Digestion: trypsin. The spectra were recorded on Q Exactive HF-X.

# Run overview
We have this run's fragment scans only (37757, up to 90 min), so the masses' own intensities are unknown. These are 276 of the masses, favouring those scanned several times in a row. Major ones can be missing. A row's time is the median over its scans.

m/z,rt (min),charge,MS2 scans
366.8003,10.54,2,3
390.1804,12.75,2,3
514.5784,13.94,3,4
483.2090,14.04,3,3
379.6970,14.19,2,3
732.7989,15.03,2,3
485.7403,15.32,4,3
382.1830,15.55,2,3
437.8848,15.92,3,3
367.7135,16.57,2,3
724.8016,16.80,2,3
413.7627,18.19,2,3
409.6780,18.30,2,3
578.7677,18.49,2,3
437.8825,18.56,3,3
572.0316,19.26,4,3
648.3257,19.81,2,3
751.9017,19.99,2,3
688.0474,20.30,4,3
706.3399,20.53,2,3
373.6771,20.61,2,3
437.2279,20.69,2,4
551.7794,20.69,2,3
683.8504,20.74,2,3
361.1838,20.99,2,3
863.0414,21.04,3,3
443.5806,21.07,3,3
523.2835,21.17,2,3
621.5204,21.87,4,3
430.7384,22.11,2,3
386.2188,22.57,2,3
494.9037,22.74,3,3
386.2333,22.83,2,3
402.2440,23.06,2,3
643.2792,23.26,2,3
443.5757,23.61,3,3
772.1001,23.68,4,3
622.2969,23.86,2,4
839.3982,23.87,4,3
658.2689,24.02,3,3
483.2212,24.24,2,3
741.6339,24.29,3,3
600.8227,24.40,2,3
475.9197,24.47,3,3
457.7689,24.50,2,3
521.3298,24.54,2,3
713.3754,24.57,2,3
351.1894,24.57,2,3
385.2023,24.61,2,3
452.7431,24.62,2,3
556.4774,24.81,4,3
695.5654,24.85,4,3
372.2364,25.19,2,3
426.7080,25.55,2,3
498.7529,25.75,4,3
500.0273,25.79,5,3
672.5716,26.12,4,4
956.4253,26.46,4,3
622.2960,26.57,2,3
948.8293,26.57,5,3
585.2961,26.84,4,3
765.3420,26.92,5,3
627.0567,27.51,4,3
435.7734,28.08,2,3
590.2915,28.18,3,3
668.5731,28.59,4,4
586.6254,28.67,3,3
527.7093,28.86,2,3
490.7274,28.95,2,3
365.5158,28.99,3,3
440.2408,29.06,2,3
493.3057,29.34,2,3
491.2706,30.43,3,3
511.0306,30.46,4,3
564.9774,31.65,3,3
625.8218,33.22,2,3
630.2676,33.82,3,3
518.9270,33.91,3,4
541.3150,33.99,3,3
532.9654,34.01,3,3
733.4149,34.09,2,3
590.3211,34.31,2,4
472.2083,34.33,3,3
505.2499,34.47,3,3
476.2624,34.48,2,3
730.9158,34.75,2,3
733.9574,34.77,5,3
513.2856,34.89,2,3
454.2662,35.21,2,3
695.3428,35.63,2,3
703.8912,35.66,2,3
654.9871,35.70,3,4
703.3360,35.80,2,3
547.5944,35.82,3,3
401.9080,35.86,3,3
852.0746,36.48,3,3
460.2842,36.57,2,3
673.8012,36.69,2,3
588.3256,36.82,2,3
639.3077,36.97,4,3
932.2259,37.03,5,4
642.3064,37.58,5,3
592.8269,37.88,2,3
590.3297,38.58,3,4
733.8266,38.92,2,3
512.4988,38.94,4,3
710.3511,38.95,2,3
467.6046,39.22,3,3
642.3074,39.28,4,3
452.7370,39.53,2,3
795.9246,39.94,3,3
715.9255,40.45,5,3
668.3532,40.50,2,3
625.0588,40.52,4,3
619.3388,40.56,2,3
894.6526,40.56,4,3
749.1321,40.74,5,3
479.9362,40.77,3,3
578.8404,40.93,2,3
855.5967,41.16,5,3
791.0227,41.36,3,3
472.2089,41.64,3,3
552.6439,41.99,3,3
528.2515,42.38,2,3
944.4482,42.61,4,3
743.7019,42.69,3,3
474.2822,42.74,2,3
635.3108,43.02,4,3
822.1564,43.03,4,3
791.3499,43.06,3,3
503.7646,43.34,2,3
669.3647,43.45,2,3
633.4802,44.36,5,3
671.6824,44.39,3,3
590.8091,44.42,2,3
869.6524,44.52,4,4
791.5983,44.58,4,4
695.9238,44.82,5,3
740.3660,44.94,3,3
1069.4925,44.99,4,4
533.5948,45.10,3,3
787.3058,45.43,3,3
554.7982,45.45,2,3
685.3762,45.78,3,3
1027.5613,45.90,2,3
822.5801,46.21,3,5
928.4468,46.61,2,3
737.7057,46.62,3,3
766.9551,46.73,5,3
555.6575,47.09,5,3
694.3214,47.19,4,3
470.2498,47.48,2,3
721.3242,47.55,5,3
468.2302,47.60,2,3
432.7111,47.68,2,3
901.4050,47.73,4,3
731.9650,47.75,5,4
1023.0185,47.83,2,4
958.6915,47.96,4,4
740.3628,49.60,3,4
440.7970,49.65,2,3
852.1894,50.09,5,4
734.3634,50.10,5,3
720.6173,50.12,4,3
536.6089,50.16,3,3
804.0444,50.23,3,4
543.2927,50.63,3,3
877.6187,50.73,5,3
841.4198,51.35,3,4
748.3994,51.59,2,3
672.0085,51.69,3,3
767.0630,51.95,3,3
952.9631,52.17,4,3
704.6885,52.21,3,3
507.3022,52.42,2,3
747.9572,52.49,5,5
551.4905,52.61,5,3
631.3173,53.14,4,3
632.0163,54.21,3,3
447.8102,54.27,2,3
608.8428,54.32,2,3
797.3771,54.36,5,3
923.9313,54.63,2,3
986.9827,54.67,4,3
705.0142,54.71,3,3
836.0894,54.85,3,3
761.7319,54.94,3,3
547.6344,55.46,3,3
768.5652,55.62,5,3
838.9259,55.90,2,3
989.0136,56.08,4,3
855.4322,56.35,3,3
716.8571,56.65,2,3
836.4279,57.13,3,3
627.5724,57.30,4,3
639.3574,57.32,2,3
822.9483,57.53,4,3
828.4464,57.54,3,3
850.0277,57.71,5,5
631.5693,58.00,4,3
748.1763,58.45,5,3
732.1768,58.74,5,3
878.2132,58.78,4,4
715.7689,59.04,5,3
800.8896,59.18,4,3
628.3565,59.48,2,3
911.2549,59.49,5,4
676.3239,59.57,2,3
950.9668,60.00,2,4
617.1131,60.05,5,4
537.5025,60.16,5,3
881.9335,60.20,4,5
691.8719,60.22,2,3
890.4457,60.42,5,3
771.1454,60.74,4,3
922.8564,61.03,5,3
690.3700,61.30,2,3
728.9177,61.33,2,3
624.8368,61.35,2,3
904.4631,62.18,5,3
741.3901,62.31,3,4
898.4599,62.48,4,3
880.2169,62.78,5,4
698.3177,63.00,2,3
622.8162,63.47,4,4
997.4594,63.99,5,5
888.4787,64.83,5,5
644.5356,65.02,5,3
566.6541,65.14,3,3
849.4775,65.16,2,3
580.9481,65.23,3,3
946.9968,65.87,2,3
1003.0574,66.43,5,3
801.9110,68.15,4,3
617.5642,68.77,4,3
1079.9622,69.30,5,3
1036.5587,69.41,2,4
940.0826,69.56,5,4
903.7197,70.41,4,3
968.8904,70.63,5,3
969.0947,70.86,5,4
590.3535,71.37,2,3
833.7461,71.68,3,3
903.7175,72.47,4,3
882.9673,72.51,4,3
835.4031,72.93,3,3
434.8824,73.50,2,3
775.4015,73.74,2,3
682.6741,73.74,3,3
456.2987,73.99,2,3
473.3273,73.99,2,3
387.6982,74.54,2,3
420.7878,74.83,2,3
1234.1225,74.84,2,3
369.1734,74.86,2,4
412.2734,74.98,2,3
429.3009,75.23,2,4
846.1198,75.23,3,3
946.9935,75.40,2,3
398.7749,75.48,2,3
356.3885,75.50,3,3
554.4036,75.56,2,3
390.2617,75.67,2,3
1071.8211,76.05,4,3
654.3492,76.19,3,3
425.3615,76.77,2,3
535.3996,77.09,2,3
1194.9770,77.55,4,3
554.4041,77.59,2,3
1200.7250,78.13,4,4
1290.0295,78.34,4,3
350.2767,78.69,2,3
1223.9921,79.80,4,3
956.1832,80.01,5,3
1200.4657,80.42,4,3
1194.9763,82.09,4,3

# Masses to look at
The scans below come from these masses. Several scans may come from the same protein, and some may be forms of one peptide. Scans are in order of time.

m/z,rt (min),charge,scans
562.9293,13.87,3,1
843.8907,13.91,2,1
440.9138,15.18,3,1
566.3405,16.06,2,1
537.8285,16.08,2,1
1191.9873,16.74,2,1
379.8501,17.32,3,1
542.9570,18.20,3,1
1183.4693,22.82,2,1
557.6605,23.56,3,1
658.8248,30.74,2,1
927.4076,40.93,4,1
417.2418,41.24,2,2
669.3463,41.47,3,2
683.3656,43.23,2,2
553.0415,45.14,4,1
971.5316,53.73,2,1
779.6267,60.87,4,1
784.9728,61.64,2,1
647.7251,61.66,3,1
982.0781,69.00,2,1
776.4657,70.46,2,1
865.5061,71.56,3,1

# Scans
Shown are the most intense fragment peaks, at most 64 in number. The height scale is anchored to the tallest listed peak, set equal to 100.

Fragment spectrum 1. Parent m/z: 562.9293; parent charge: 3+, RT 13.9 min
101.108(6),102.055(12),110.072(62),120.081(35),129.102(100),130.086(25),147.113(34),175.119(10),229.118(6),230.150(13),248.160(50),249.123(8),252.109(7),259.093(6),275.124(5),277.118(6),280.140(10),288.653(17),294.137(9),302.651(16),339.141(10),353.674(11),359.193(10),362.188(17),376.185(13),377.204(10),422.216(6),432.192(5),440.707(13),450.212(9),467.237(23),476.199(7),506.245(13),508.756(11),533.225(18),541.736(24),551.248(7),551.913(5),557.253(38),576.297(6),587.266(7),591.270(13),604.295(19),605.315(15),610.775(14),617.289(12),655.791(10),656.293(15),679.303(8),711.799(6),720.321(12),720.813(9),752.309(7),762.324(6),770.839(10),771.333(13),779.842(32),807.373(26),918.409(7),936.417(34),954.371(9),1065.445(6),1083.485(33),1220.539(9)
Fragment ions:
ion	m/z
a1	101.108
Imm-E	102.055
Imm-H	110.072
Imm-F	120.081
y1-H2O	129.102
y1-NH3	130.086
y1	147.113
VE internal	229.118
y2-H2O	230.150
y2	248.160
FE-CO internal	249.123
NH internal	252.109
EE internal	259.093
HH internal	275.124
FE internal	277.118
b5-NH3²⁺	294.137
b5²⁺	302.651
SNH internal	339.141
y3-H2O	359.193
b6²⁺	376.185
y3	377.204
b7-NH3²⁺	432.192
b7²⁺	440.707
b4-NH3	450.212
b4	467.237
SNHH internal	476.199
y4	506.245
b9-NH3²⁺	533.225
b9²⁺	541.736
parent-NH3³⁺	557.253
a5	576.297
b5-NH3	587.266
b10²⁺	591.270
b5	604.295
y5	605.315
y10²⁺	610.775
b11²⁺	655.791
b11²⁺ isotope	656.293
y11²⁺	679.303
b12-NH3²⁺	711.799
b13-NH3²⁺	762.324
b13²⁺	770.839
y13-NH3²⁺	771.333
y13²⁺	779.842
y7	807.373
y8-H2O	918.409
y8	936.417
b9-NH3	1065.445
y9	1083.485
y10	1220.539
Sequence: KSNHHFESDVEETK
Probability correct: 99%

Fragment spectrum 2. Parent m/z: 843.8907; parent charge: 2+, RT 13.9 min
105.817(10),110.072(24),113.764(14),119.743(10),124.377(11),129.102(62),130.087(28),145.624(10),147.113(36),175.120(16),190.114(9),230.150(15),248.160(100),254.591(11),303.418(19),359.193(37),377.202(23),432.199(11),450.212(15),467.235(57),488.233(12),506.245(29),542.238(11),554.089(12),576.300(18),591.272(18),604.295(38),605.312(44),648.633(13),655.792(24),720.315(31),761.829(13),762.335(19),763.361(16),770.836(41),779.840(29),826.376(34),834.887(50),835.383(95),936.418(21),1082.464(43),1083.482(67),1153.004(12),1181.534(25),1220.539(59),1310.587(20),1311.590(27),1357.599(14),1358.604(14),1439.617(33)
Same neutral mass as scan 1, in a different charge state and at about the same time. Shared peaks include scan 1's y2, y3, y4, y5, y8, y9, y10 and y13²⁺.
Fragment ions:
ion	m/z
Imm-H	110.072
y1-H2O	129.102
y1-NH3	130.087
y1	147.113
y2-H2O	230.150
y2	248.160
y3-H2O	359.193
y3	377.202
b4-NH3	450.212
b4	467.235
y4-H2O	488.233
y4	506.245
a5	576.300
b10²⁺	591.272
b5	604.295
y5	605.312
b11²⁺	655.792
b12²⁺	720.315
b13-H2O²⁺	761.829
b13-H2O²⁺ isotope	762.335
b13²⁺	770.836
y13²⁺	779.840
parent-H2O²⁺	834.887
parent-NH3²⁺	835.383
y8	936.418
b9	1082.464
y9	1083.482
b10	1181.534
y10	1220.539
b11	1310.587
b11 isotope	1311.590
y11	1357.599
y11 isotope	1358.604
b12	1439.617
Sequence: KSNHHFESDVEETK
Probability correct: 99%

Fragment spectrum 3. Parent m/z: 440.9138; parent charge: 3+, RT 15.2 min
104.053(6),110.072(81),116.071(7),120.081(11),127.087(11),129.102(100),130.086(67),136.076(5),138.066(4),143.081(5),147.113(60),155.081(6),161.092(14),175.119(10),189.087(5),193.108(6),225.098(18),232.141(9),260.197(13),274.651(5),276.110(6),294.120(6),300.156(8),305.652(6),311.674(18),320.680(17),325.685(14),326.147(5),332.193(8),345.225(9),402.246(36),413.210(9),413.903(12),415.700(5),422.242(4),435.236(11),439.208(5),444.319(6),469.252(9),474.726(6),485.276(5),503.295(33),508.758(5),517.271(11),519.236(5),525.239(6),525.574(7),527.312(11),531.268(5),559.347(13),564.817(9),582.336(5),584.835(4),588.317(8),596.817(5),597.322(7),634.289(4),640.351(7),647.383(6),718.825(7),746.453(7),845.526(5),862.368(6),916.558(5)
Fragment ions:
ion	m/z
Imm-M	104.053
y1-H2O	129.102
y1-NH3	130.086
y1	147.113
y2	260.197
DAL internal	300.156
parent-NH3³⁺	435.236
b7²⁺	439.208
y4	444.319
b8²⁺	474.726
b9²⁺	531.268
y5	559.347
y10-CH4SO²⁺	564.817
y10²⁺	596.817
b5	634.289
y8	916.558
Sequence: KM[+15.9949]EQTKDALLK
Probability correct: 99%

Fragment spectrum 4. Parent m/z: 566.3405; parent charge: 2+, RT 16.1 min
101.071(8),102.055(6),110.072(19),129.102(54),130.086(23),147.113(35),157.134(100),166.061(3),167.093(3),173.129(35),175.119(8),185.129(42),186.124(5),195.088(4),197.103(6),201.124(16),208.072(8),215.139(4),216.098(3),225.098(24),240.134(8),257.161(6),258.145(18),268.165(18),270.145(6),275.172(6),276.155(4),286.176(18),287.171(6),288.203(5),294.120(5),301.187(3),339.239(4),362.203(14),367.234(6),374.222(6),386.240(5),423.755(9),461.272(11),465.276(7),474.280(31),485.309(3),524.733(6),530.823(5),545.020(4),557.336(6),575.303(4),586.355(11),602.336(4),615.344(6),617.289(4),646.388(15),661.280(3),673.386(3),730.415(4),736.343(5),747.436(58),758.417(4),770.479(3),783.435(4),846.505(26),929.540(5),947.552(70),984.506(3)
Fragment ions:
ion	m/z
Imm-Q	101.071
y1-H2O	129.102
y1-NH3	130.086
y1	147.113
a2	157.134
TV-CO internal	173.129
b2	185.129
TV internal	201.124
IT internal	215.139
SQ internal	216.098
y2-H2O	257.161
y2-NH3	258.145
b3-H2O	268.165
y2	275.172
b3	286.176
TK[+57.0215] internal	287.171
y3	362.203
b4-H2O	367.234
y6²⁺	374.222
VTK[+57.0215] internal	386.240
y7²⁺	423.755
y4	461.272
y8-H2O²⁺	465.276
y8²⁺	474.280
VTK[+57.0215]V internal	485.309
y9²⁺	530.823
parent-H2O²⁺	557.336
y5	646.388
y6-NH3	730.415
y6	747.436
b7	770.479
y7	846.505
y8-H2O	929.540
y8	947.552
Sequence: AITVTK[+57.0215]VSQK
Probability correct: 90%

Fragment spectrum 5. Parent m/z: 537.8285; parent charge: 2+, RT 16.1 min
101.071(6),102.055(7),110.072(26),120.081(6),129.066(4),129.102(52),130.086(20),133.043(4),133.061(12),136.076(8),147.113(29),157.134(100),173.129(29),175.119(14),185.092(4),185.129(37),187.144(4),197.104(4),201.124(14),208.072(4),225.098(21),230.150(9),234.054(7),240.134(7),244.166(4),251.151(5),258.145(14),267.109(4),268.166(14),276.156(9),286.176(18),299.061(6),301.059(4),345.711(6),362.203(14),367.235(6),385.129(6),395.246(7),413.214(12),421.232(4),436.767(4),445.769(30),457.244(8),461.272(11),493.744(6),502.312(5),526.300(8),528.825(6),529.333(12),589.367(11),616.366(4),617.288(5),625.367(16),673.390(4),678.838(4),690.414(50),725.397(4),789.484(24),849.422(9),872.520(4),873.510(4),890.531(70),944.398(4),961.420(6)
Relative to scan 4, this peptide measures about 57.02 Da lighter. Recurring here: scan 4's b2, b3, y1, y3 and y4. Shifted by that mass, divided by the ion's charge: scan 4's y5 to 589.367, y6 to 690.414, y6²⁺ to 345.711, y7 to 789.484, y7²⁺ to 395.246.
Fragment ions:
ion	m/z
Imm-Q	101.071
y1-H2O	129.102
y1-NH3	130.086
y1	147.113
a2	157.134
TV-CO internal	173.129
b2	185.129
TV internal	201.124
TK internal	230.150
y2-NH3	258.145
b3-H2O	268.166
b3	286.176
y6²⁺	345.711
y3	362.203
b4-H2O	367.235
y7²⁺	395.246
y8-H2O²⁺	436.767
y8²⁺	445.769
y4	461.272
y9²⁺	502.312
parent-H2O²⁺	528.825
y5	589.367
y6-NH3	673.390
y6	690.414
y7	789.484
y8-H2O	872.520
y8-NH3	873.510
y8	890.531
Sequence: AITVTKVSQK
Probability correct: 99%

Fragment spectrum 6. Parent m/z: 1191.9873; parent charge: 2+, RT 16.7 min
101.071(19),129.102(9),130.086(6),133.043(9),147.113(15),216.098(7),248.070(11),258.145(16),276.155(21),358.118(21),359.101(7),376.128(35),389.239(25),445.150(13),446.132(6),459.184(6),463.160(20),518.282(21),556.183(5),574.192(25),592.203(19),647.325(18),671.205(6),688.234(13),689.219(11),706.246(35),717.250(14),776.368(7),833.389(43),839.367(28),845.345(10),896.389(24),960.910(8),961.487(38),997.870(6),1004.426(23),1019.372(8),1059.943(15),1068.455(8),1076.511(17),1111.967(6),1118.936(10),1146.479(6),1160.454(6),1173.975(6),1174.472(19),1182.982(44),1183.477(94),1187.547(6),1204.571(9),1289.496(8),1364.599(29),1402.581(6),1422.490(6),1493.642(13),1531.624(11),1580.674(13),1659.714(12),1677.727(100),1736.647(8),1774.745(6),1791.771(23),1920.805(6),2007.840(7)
Fragment ions:
ion	m/z
Imm-Q	101.071
y1-H2O	129.102
y1-NH3	130.086
a1	133.043
y1	147.113
SQ internal	216.098
b2	248.070
y2-H2O	258.145
y2	276.155
b3-H2O	358.118
b3-NH3	359.101
b3	376.128
y3	389.239
b4-H2O	445.150
b4-NH3	446.132
QSEN internal	459.184
b4	463.160
y4	518.282
b5-H2O	574.192
b5	592.203
y5	647.325
b6-H2O	688.234
b6-NH3	689.219
b6	706.246
PSEC[+57.0215]QD internal	717.250
y6	776.368
y7	833.389
y14²⁺	839.367
y15²⁺	896.389
y16²⁺	960.910
y8	961.487
b17²⁺	997.870
y17²⁺	1004.426
b9	1019.372
y18-NH3²⁺	1059.943
y18²⁺	1068.455
y9	1076.511
y19²⁺	1111.967
b19²⁺	1118.936
parent-H2O²⁺	1182.982
parent-NH3²⁺	1183.477
y10-NH3	1187.547
y10	1204.571
y11	1364.599
b12	1422.490
y12	1493.642
y13	1580.674
y14-H2O	1659.714
y14	1677.727
b15	1736.647
y15-NH3	1774.745
y15	1791.771
y16	1920.805
y17	2007.840
Sequence: C[+57.0215]SQSENPSEC[+57.0215]QDKGEEELEK
Probability correct: 99%

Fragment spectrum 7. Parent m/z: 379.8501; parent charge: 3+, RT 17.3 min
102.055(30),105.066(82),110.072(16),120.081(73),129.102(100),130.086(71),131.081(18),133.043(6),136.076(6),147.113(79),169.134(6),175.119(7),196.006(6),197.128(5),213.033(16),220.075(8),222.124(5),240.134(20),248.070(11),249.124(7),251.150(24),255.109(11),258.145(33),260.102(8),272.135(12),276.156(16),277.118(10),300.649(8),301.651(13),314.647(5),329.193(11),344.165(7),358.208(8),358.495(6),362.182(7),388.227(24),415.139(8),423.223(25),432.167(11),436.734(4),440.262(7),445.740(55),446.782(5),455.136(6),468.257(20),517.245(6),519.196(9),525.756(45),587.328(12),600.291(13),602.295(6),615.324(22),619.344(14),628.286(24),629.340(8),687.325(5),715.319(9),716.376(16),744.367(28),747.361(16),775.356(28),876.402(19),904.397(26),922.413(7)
Fragment ions:
ion	m/z
Imm-E	102.055
Imm-F	120.081
y1-H2O	129.102
y1-NH3	130.086
Imm-C(cam)	133.043
y1	147.113
a2	220.075
b2	248.070
y2-H2O	258.145
b4²⁺	260.102
y2	276.156
y6²⁺	388.227
y3	423.223
C[+57.0215]DR internal	432.167
y7-H2O²⁺	436.734
y7²⁺	445.740
DRPV internal	468.257
y8-NH3²⁺	517.245
b4	519.196
y8²⁺	525.756
y5	619.344
a6	687.325
b6	715.319
Sequence: SC[+57.0215]DRPVFEK
Probability correct: 99%

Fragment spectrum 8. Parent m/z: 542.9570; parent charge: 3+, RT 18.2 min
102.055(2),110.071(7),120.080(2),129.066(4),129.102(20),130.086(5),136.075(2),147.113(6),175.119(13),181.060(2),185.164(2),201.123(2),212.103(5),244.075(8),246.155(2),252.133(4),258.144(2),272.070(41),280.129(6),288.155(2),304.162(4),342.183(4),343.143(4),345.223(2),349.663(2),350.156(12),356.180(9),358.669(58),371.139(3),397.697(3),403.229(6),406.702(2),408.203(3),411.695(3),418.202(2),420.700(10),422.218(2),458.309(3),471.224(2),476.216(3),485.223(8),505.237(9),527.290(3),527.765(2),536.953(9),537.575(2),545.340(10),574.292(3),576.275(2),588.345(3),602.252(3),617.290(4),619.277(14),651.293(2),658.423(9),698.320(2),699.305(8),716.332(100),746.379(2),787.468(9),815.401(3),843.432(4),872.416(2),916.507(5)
Fragment ions:
ion	m/z
Imm-E	102.055
Imm-H	110.071
y1	175.119
y2	246.155
y3	345.223
b6²⁺	356.180
b7-H2O²⁺	411.695
b7²⁺	420.700
y4	458.309
b8-H2O²⁺	476.216
b8²⁺	485.223
y9²⁺	527.290
parent-H2O³⁺	536.953
y5	545.340
b5	574.292
b10-H2O²⁺	576.275
y6	658.423
y7	787.468
y8	916.507
Sequence: SRSKDHEELSLVAR
Probability correct: 99%

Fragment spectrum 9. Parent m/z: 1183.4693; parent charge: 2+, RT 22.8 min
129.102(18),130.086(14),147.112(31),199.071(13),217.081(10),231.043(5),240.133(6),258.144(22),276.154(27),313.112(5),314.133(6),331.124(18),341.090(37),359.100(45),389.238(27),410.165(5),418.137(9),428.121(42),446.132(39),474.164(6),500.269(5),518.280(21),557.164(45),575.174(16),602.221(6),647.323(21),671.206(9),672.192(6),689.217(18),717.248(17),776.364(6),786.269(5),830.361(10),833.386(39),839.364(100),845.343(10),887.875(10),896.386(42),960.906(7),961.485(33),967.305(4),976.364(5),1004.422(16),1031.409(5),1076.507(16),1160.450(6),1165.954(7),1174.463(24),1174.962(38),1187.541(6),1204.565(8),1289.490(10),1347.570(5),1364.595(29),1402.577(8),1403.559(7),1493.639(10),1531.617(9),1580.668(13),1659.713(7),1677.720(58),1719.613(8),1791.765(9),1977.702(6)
Relative to scan 6, the neutral mass is about 17.04 Da lighter. Shared peaks include that scan's y12, y13, y14, y14²⁺, y15, y15²⁺, y16²⁺ and y17²⁺. Shifted by that mass: that scan's b3 to 359.100, b4 to 446.132, b5 to 575.174, b6 to 689.217, b15 to 1719.613.
Fragment ions:
ion	m/z
y1-H2O	129.102
y1-NH3	130.086
y1	147.112
SE-H2O internal	199.071
SE internal	217.081
b2	231.043
y2-H2O	258.144
y2	276.154
SEN-H2O internal	313.112
PSE internal	314.133
SEN internal	331.124
b3-H2O	341.090
b3	359.100
y3	389.238
a4	418.137
b4-H2O	428.121
b4	446.132
PSEC[+57.0215] internal	474.164
y4-H2O	500.269
y4	518.280
b5-H2O	557.164
b5	575.174
PSEC[+57.0215]Q internal	602.221
y5	647.323
b6-H2O	671.206
b6-NH3	672.192
b6	689.217
PSEC[+57.0215]QD internal	717.248
y6	776.364
b7	786.269
y14-H2O²⁺	830.361
y7	833.386
y14²⁺	839.364
y15-NH3²⁺	887.875
y15²⁺	896.386
y16²⁺	960.906
y8	961.485
y17²⁺	1004.422
y9	1076.507
parent-H2O²⁺	1174.463
parent-NH3²⁺	1174.962
y10-NH3	1187.541
y10	1204.565
y11-NH3	1347.570
y11	1364.595
y12	1493.639
y13	1580.668
y14-H2O	1659.713
y14	1677.720
b15	1719.613
y15	1791.765
b17	1977.702
Sequence: C[+39.9949]SQSENPSEC[+57.0215]QDKGEEELEK
Probability correct: 75%
Competing matches: something else (25%)

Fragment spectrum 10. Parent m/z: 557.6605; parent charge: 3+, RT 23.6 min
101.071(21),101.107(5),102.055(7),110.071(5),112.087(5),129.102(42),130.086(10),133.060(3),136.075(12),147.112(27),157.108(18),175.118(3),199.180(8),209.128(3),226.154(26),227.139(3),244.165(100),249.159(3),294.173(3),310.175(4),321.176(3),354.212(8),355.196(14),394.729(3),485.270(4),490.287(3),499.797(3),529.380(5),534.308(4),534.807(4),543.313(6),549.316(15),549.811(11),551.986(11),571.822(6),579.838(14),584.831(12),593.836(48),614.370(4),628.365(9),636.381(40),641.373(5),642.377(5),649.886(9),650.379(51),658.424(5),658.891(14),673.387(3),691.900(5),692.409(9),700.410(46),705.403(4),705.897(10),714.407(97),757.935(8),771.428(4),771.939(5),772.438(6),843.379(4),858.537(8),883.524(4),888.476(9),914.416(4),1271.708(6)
Fragment ions:
ion	m/z
Imm-Q	101.071
Imm-K	101.107
Imm-R-NH3	112.087
y1-H2O	129.102
y1-NH3	130.086
y1	147.112
y2-H2O	226.154
y2-NH3	227.139
y2	244.165
b5-NH3²⁺	294.173
y3-H2O	354.212
y3-NH3	355.196
b7²⁺	394.729
b4-NH3	490.287
b9²⁺	499.797
y10²⁺	534.308
y10²⁺ isotope	534.807
b10²⁺	543.313
parent-NH3³⁺	551.986
b11-H2O²⁺	584.831
b11²⁺	593.836
b12-H2O²⁺	641.373
b12²⁺	650.379
y6	673.387
y13-H2O²⁺	700.410
b13-H2O²⁺	705.403
b13-NH3²⁺	705.897
b13²⁺	714.407
y14²⁺	757.935
b7-NH3	771.428
y8	883.524
Sequence: RPPRPPSPISTIQPK
Probability correct: 99%

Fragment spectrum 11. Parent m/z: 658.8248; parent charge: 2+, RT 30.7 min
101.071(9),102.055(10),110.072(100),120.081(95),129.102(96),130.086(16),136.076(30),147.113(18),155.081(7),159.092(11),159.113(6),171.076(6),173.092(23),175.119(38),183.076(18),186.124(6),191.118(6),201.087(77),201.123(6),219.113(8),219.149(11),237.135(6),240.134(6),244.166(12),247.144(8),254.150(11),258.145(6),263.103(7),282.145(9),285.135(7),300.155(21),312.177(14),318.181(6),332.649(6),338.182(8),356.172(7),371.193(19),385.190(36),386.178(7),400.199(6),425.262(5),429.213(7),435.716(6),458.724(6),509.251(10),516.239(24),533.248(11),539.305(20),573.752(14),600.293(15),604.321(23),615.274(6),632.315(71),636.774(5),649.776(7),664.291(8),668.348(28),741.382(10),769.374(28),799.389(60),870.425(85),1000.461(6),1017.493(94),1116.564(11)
Fragment ions:
ion	m/z
a1	102.055
Imm-H	110.072
Imm-F	120.081
a2	173.092
y1	175.119
b2-H2O	183.076
FA-CO internal	191.118
b2	201.087
FA internal	219.113
VF-CO internal	219.149
VF internal	247.144
b3-H2O	282.145
b3	300.155
y2	312.177
AVF internal	318.181
y6²⁺	400.199
y3	425.262
b4-H2O	429.213
y7²⁺	435.716
y8²⁺	509.251
y4	539.305
y5	668.348
y6	799.389
y7	870.425
y8-NH3	1000.461
y8	1017.493
y9	1116.564
Sequence: EAVFAMENIHR
Probability correct: 99%

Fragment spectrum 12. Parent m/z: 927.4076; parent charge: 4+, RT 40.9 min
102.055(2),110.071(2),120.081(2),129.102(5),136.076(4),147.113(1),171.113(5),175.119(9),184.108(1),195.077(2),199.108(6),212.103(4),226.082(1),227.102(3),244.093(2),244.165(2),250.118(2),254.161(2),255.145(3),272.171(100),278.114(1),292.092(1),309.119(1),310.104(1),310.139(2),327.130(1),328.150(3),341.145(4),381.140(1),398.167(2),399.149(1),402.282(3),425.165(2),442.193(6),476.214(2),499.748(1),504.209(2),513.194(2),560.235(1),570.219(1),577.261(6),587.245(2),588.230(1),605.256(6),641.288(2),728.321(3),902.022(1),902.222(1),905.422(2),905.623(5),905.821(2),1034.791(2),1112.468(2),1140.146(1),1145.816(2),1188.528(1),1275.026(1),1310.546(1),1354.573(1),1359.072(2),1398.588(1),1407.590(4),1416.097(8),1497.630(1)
Fragment ions:
ion	m/z
Imm-E	102.055
Imm-Y	136.076
a2	171.113
y1	175.119
PN-CO internal	184.108
b2	199.108
PN internal	212.103
EN-H2O internal	226.082
PE internal	227.102
EN internal	244.093
NY-CO internal	250.118
y2-H2O	254.161
y2-NH3	255.145
y2	272.171
NY internal	278.114
b3-H2O	310.139
NPD internal	327.130
b3	328.150
PEN internal	341.145
NPDA internal	398.167
PDAD internal	399.149
b4-NH3	425.165
b4	442.193
LTM[+15.9949]N internal	476.214
PENY internal	504.209
a5	577.261
b5-H2O	587.245
b5-NH3	588.230
b5	605.256
y27³⁺	1034.791
b30³⁺	1145.816
y21²⁺	1275.026
Sequence: TPENYPNAGLTM[+15.9949]NYCRNPDADKSPWCYTTDPR
Probability correct: 45%
Competing matches: TPENYPNAGLTMNYCRNPDADKSPW[+15.9949]CYTTDPR (10%); something else (45%)

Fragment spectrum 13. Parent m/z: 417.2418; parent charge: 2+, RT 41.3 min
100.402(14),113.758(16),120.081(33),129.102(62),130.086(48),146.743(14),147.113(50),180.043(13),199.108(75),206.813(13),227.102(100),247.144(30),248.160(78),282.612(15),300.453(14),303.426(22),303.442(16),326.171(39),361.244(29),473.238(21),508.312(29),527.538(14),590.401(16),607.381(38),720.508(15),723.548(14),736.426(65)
Fragment ions:
ion	m/z
Imm-F	120.081
y1-H2O	129.102
y1-NH3	130.086
y1	147.113
a2	199.108
b2	227.102
VF internal	247.144
y2	248.160
b3	326.171
y3	361.244
b4	473.238
y4	508.312
y5	607.381
y6	736.426
Sequence: PEVFLTK
Probability correct: 99%

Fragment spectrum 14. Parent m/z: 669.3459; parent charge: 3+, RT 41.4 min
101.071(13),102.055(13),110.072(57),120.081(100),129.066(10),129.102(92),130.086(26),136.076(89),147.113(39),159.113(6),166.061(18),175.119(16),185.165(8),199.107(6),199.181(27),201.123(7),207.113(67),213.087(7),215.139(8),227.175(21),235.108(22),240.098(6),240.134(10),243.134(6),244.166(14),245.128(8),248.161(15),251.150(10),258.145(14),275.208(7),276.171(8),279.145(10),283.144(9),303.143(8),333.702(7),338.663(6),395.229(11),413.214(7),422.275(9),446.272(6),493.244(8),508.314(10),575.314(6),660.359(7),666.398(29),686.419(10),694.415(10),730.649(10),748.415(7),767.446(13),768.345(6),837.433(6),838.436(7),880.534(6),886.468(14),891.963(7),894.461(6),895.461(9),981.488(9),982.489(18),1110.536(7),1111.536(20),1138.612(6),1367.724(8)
Fragment ions:
ion	m/z
Imm-Q	101.071
Imm-E	102.055
Imm-F	120.081
y1-H2O	129.102
y1-NH3	130.086
Imm-Y	136.076
y1	147.113
TP internal	199.107
a2	207.113
LT internal	215.139
b2	235.108
EK-H2O internal	240.134
EL internal	243.134
PF internal	245.128
EK internal	258.145
y2	275.208
FK internal	276.171
y5²⁺	333.702
y3	422.275
TPFF internal	493.244
y5	666.398
y12²⁺	748.415
y6	767.446
y7	880.534
y14²⁺	886.468
y9	1138.612
y11	1367.724
Sequence: AYFEKTQEELTPFFKK
Probability correct: 99%

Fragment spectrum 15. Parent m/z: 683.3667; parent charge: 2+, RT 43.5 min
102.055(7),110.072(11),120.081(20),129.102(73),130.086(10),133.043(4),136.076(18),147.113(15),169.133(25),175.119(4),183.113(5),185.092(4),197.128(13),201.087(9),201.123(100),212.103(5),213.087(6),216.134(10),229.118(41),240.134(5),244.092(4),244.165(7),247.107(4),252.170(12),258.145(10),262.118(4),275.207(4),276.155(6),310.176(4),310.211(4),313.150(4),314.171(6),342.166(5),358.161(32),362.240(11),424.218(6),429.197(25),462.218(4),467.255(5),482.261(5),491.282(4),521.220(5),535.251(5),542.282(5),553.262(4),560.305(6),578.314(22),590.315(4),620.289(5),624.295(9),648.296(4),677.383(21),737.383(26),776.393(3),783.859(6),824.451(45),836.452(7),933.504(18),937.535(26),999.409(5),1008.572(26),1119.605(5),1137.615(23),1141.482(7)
Fragment ions:
ion	m/z
Imm-E	102.055
Imm-F	120.081
y1-H2O	129.102
y1-NH3	130.086
y1	147.113
EA internal	201.087
a2	201.123
SK internal	216.134
b2	229.118
y2	275.207
IEA internal	314.171
b3	358.161
y3	362.240
b4	429.197
y4	491.282
b5	542.282
y5-H2O	560.305
y5	578.314
y6	677.383
y7	824.451
y8	937.535
y9	1008.572
y10-H2O	1119.605
y10	1137.615
Sequence: DIEALFVSESKK
Probability correct: 99%

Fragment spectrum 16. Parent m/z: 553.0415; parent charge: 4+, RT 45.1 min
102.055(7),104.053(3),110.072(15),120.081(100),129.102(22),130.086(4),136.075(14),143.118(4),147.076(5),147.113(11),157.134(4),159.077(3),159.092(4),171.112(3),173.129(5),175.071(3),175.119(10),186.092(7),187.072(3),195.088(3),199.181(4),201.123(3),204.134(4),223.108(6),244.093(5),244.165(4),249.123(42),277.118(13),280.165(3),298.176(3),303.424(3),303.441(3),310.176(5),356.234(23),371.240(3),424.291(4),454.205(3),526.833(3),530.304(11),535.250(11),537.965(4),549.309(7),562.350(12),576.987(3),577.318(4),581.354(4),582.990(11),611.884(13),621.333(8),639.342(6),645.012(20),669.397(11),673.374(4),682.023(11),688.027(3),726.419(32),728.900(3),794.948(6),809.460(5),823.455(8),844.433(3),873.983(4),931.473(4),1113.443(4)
Fragment ions:
ion	m/z
Imm-E	102.055
Imm-H	110.072
Imm-F	120.081
VA-CO internal	143.118
TG internal	159.077
VA internal	171.112
y1	175.119
AD internal	187.072
GH internal	195.088
a2	249.123
b2	277.118
y6²⁺	356.234
y3	371.240
y9²⁺	526.833
y14³⁺	530.304
y15³⁺	549.309
y10²⁺	562.350
y5-NH3	581.354
y16³⁺	582.990
y11²⁺	611.884
y17³⁺	621.333
y18³⁺	645.012
y12²⁺	669.397
y19³⁺	688.027
y13²⁺	726.419
y14²⁺	794.948
y7-NH3	809.460
y15²⁺	823.455
y16²⁺	873.983
Sequence: FEADTGHNDVALLDLARPVR
Probability correct: 99%

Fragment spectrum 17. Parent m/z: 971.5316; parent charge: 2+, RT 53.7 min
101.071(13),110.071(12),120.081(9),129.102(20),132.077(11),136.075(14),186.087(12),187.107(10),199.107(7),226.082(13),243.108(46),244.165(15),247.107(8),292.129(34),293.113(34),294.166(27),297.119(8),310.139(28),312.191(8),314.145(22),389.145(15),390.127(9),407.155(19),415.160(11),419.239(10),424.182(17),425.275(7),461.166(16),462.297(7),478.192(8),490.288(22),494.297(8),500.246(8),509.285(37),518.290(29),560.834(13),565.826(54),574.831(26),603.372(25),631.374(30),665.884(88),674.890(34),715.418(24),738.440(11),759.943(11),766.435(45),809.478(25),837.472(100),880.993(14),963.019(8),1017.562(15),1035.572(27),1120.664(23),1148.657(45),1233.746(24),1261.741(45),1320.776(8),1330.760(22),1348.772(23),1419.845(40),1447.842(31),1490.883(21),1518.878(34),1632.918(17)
Fragment ions:
ion	m/z
Imm-Q	101.071
Imm-H	110.071
Imm-Y	136.075
AN internal	186.087
SV internal	187.107
PT internal	199.107
NQ internal	243.108
y2-H2O	292.129
y2-NH3	293.113
b2	294.166
y2	310.139
PTI internal	312.191
ANQ internal	314.145
y3-NH3	407.155
y3	424.182
PTIL internal	425.275
y4-NH3	478.192
b4	490.288
b9-H2O²⁺	509.285
b9²⁺	518.290
b10-H2O²⁺	565.826
b10²⁺	574.831
b5	603.372
b11²⁺	631.374
b12-H2O²⁺	665.884
b12²⁺	674.890
b13-H2O²⁺	715.418
a6	738.440
b14²⁺	759.943
b6	766.435
a7	809.478
b7	837.472
b16²⁺	880.993
parent-NH3²⁺	963.019
b9-H2O	1017.562
b9	1035.572
a10	1120.664
b10	1148.657
a11	1233.746
b11	1261.741
a12	1320.776
b12-H2O	1330.760
b12	1348.772
a13	1419.845
b13	1447.842
a14	1490.883
b14	1518.878
b15	1632.918
Sequence: RHPVLYAPTILSVANQY
Probability correct: 99%

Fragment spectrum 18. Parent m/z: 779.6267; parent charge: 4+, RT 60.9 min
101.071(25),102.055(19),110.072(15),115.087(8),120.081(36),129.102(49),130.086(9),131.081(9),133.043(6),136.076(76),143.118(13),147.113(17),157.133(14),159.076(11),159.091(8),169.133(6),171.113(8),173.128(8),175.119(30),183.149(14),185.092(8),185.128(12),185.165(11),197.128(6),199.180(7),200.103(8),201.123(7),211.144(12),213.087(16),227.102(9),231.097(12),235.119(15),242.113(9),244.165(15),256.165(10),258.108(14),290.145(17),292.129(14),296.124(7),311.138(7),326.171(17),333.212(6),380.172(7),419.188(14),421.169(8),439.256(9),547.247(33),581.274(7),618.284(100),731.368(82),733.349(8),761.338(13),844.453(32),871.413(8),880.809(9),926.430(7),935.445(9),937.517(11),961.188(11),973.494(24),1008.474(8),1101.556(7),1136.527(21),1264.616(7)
Fragment ions:
ion	m/z
Imm-Q	101.071
Imm-E	102.055
a2	131.081
Imm-Y	136.076
LA-CO internal	157.133
b2	159.076
Imm-W	159.091
y1	175.119
LA internal	185.128
AQ internal	200.103
TE-H2O internal	213.087
TE internal	231.097
b3-H2O	242.113
QE internal	258.108
y2	290.145
YQ internal	292.129
y3	419.188
YQE internal	421.169
y4	547.247
y5	618.284
y6	731.368
y7	844.453
y8	973.494
y9	1101.556
b19²⁺	1136.527
y10	1264.616
Sequence: GTTETYQQWKDKAQSVYQELLAQEDR
Probability correct: 90%

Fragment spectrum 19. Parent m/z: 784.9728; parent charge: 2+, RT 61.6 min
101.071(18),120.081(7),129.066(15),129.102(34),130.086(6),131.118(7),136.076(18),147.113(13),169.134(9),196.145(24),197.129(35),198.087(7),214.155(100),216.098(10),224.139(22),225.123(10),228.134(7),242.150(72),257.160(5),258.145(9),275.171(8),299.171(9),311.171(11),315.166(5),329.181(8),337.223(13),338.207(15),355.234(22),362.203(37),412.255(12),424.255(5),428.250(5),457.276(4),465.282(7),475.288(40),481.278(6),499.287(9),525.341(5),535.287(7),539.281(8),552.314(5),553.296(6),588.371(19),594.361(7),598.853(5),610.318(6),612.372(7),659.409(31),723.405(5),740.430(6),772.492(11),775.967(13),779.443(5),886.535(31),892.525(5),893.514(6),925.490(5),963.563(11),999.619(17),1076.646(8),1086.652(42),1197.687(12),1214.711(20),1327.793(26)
Fragment ions:
ion	m/z
a1	101.071
y1-H2O	129.102
y1-NH3	130.086
y1	147.113
QS-H2O internal	198.087
a2	214.155
QS internal	216.098
b2-H2O	224.139
b2-NH3	225.123
IN internal	228.134
b2	242.150
y2-H2O	257.160
y2-NH3	258.145
y2	275.171
NIA internal	299.171
LQS-H2O internal	311.171
SIN internal	315.166
LQS internal	329.181
b3-H2O	337.223
b3-NH3	338.207
b3	355.234
y3	362.203
INIA internal	412.255
SINI internal	428.250
y4-H2O	457.276
b4-H2O	465.282
y4	475.288
b5-H2O	552.314
b5-NH3	553.296
y5	588.371
y11-H2O²⁺	598.853
y6	659.409
y7	772.492
parent-H2O²⁺	775.967
b7-H2O	779.443
y8	886.535
b8-H2O	892.525
b8-NH3	893.514
b9-H2O	963.563
y9	999.619
b10-H2O	1076.646
y10	1086.652
y11-NH3	1197.687
y11	1214.711
y12	1327.793
Sequence: QILQSINIAILSQK
Probability correct: 99%

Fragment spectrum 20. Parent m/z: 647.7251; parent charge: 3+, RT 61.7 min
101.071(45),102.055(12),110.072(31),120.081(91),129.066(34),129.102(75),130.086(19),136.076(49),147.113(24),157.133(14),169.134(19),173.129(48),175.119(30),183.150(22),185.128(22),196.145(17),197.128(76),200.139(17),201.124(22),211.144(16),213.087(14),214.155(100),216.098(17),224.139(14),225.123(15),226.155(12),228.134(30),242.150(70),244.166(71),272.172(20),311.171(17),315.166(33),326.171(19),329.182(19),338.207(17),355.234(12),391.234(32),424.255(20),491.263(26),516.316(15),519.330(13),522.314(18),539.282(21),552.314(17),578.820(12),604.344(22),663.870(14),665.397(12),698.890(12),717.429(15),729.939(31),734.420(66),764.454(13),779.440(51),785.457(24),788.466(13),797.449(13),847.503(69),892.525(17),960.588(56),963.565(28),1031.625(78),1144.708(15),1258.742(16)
Against scan 19, this peptide measures about 372.22 Da heavier. Recurring here: that scan's b2, b3 and y1. Shifted by that mass: that scan's y3 to 734.420 (y6 here), y4 to 847.503 (y7 here), y5 to 960.588 (y8 here), y6 to 1031.625 (y9 here), y7 to 1144.708 (y10 here).
Fragment ions:
ion	m/z
a1	101.071
Imm-F	120.081
y1-H2O	129.102
y1-NH3	130.086
y1	147.113
IA-CO internal	157.133
SI-CO internal	173.129
IA internal	185.128
IN-CO internal	200.139
SI internal	201.124
a2	214.155
QS internal	216.098
b2-H2O	224.139
b2-NH3	225.123
y2-H2O	226.155
IN internal	228.134
b2	242.150
y2	244.166
LQS-H2O internal	311.171
SIN internal	315.166
LQS internal	329.182
b3-NH3	338.207
b3	355.234
y3	391.234
y7²⁺	424.255
SQKF internal	491.263
y9²⁺	516.316
y4	519.330
b5-H2O	552.314
b6-H2O	665.397
y13²⁺	729.939
y6	734.420
b7-H2O	779.440
y14-NH3²⁺	785.457
b7	797.449
y7	847.503
b8-H2O	892.525
y8	960.588
b9-H2O	963.565
y9	1031.625
y10	1144.708
y11	1258.742
Sequence: QILQSINIAILSQKFPK
Probability correct: 99%

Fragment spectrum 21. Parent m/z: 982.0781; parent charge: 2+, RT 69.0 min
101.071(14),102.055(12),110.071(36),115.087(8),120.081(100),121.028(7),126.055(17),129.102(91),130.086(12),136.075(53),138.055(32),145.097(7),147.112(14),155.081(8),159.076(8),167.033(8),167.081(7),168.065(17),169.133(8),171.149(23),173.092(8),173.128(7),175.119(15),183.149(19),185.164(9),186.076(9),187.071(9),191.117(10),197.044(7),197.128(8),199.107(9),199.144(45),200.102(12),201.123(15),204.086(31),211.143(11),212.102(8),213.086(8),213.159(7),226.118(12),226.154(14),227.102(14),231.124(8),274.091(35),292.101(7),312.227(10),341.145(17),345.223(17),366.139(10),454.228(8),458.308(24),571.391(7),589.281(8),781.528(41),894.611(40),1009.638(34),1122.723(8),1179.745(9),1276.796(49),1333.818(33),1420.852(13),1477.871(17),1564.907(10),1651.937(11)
Fragment ions:
ion	m/z
a2	171.149
y1	175.119
b2	199.144
GPG internal	212.102
b3	312.227
y3	345.223
y4	458.308
y5	571.391
y7	781.528
y8	894.611
y9	1009.638
y10	1122.723
y11	1179.745
y12	1276.796
y13	1333.818
y14	1420.852
y15	1477.871
y16	1564.907
y17	1651.937
Sequence: VVLSSGSGPGLDLPLILGLR
Probability correct: 99%

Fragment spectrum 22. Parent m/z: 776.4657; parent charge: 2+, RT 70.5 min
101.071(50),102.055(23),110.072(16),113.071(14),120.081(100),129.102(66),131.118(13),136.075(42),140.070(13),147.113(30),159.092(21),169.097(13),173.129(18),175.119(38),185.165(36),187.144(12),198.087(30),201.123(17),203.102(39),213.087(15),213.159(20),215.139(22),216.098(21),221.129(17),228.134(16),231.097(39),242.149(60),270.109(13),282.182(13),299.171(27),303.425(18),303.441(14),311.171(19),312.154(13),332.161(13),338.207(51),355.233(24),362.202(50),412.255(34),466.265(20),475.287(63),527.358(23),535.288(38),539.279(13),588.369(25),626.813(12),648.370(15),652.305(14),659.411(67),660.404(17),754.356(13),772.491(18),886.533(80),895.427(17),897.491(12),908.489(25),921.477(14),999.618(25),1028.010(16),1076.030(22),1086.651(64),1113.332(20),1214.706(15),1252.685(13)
Against scan 19, this peptide measures about 17.01 Da lighter. Recurring here: scan 19's y4, y5, y6, y7, y8, y9, y10 and y11.
Fragment ions:
ion	m/z
Imm-Q	101.071
y1-H2O	129.102
y1	147.113
NIA internal	299.171
b3	338.207
ILQ internal	355.233
y3	362.202
INIA internal	412.255
b4	466.265
y4	475.287
b5-H2O	535.288
y5	588.369
b6-H2O	648.370
y6	659.411
y7	772.491
y8	886.533
y9	999.618
y10	1086.651
y11	1214.706
Sequence: [-17.0265]-QILQSINIAILSQK
Probability correct: 90%

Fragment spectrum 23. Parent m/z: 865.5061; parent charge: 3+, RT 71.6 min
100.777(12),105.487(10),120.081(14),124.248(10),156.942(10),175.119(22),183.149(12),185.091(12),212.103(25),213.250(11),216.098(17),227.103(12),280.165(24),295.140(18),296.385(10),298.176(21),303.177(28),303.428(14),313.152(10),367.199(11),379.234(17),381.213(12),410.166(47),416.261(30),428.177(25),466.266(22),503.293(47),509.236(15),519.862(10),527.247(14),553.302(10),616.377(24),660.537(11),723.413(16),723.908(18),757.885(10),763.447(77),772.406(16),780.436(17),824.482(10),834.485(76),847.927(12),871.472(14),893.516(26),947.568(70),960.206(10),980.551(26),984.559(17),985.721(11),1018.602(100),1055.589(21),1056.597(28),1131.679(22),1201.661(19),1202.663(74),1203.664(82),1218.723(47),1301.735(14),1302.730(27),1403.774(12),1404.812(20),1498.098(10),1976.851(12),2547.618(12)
Fragment ions:
ion	m/z
Imm-F	120.081
y1	175.119
SP internal	185.091
b2	212.103
LSP-H2O internal	280.165
LSP internal	298.176
y3	303.177
y4	416.261
y5	503.293
y6	616.377
b14-H2O²⁺	723.413
b14-H2O²⁺ isotope	723.908
y7	763.447
b7	780.436
b16²⁺	824.482
y8	834.485
b8	893.516
y9	947.568
b9	980.551
y10	1018.602
y11	1131.679
y12	1218.723
y14	1404.812
Sequence: NPNKNVILSPLSVSIALAFLSLGAR
Probability correct: 99%

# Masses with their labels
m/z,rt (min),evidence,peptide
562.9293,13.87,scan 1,KSNHHFESDVEETK
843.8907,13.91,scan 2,KSNHHFESDVEETK
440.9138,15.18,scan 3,KM[+15.9949]EQTKDALLK
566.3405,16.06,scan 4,AITVTK[+57.0215]VSQK
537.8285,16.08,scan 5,AITVTKVSQK
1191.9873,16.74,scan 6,C[+57.0215]SQSENPSEC[+57.0215]QDKGEEELEK
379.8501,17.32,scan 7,SC[+57.0215]DRPVFEK
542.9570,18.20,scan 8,SRSKDHEELSLVAR
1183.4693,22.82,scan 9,C[+39.9949]SQSENPSEC[+57.0215]QDKGEEELEK (uncertain)
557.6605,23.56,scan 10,RPPRPPSPISTIQPK
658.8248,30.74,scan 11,EAVFAMENIHR
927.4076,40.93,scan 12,TPENYPNAGLTM[+15.9949]NYCRNPDADKSPWCYTTDPR (only a guess)
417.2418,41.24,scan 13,PEVFLTK
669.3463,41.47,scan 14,AYFEKTQEELTPFFKK
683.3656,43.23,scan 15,DIEALFVSESKK
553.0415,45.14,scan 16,FEADTGHNDVALLDLARPVR
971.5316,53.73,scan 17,RHPVLYAPTILSVANQY
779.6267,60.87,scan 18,GTTETYQQWKDKAQSVYQELLAQEDR
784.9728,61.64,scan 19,QILQSINIAILSQK
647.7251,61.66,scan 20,QILQSINIAILSQKFPK
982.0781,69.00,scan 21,VVLSSGSGPGLDLPLILGLR
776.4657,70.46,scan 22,[-17.0265]-QILQSINIAILSQK
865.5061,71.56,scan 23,NPNKNVILSPLSVSIALAFLSLGAR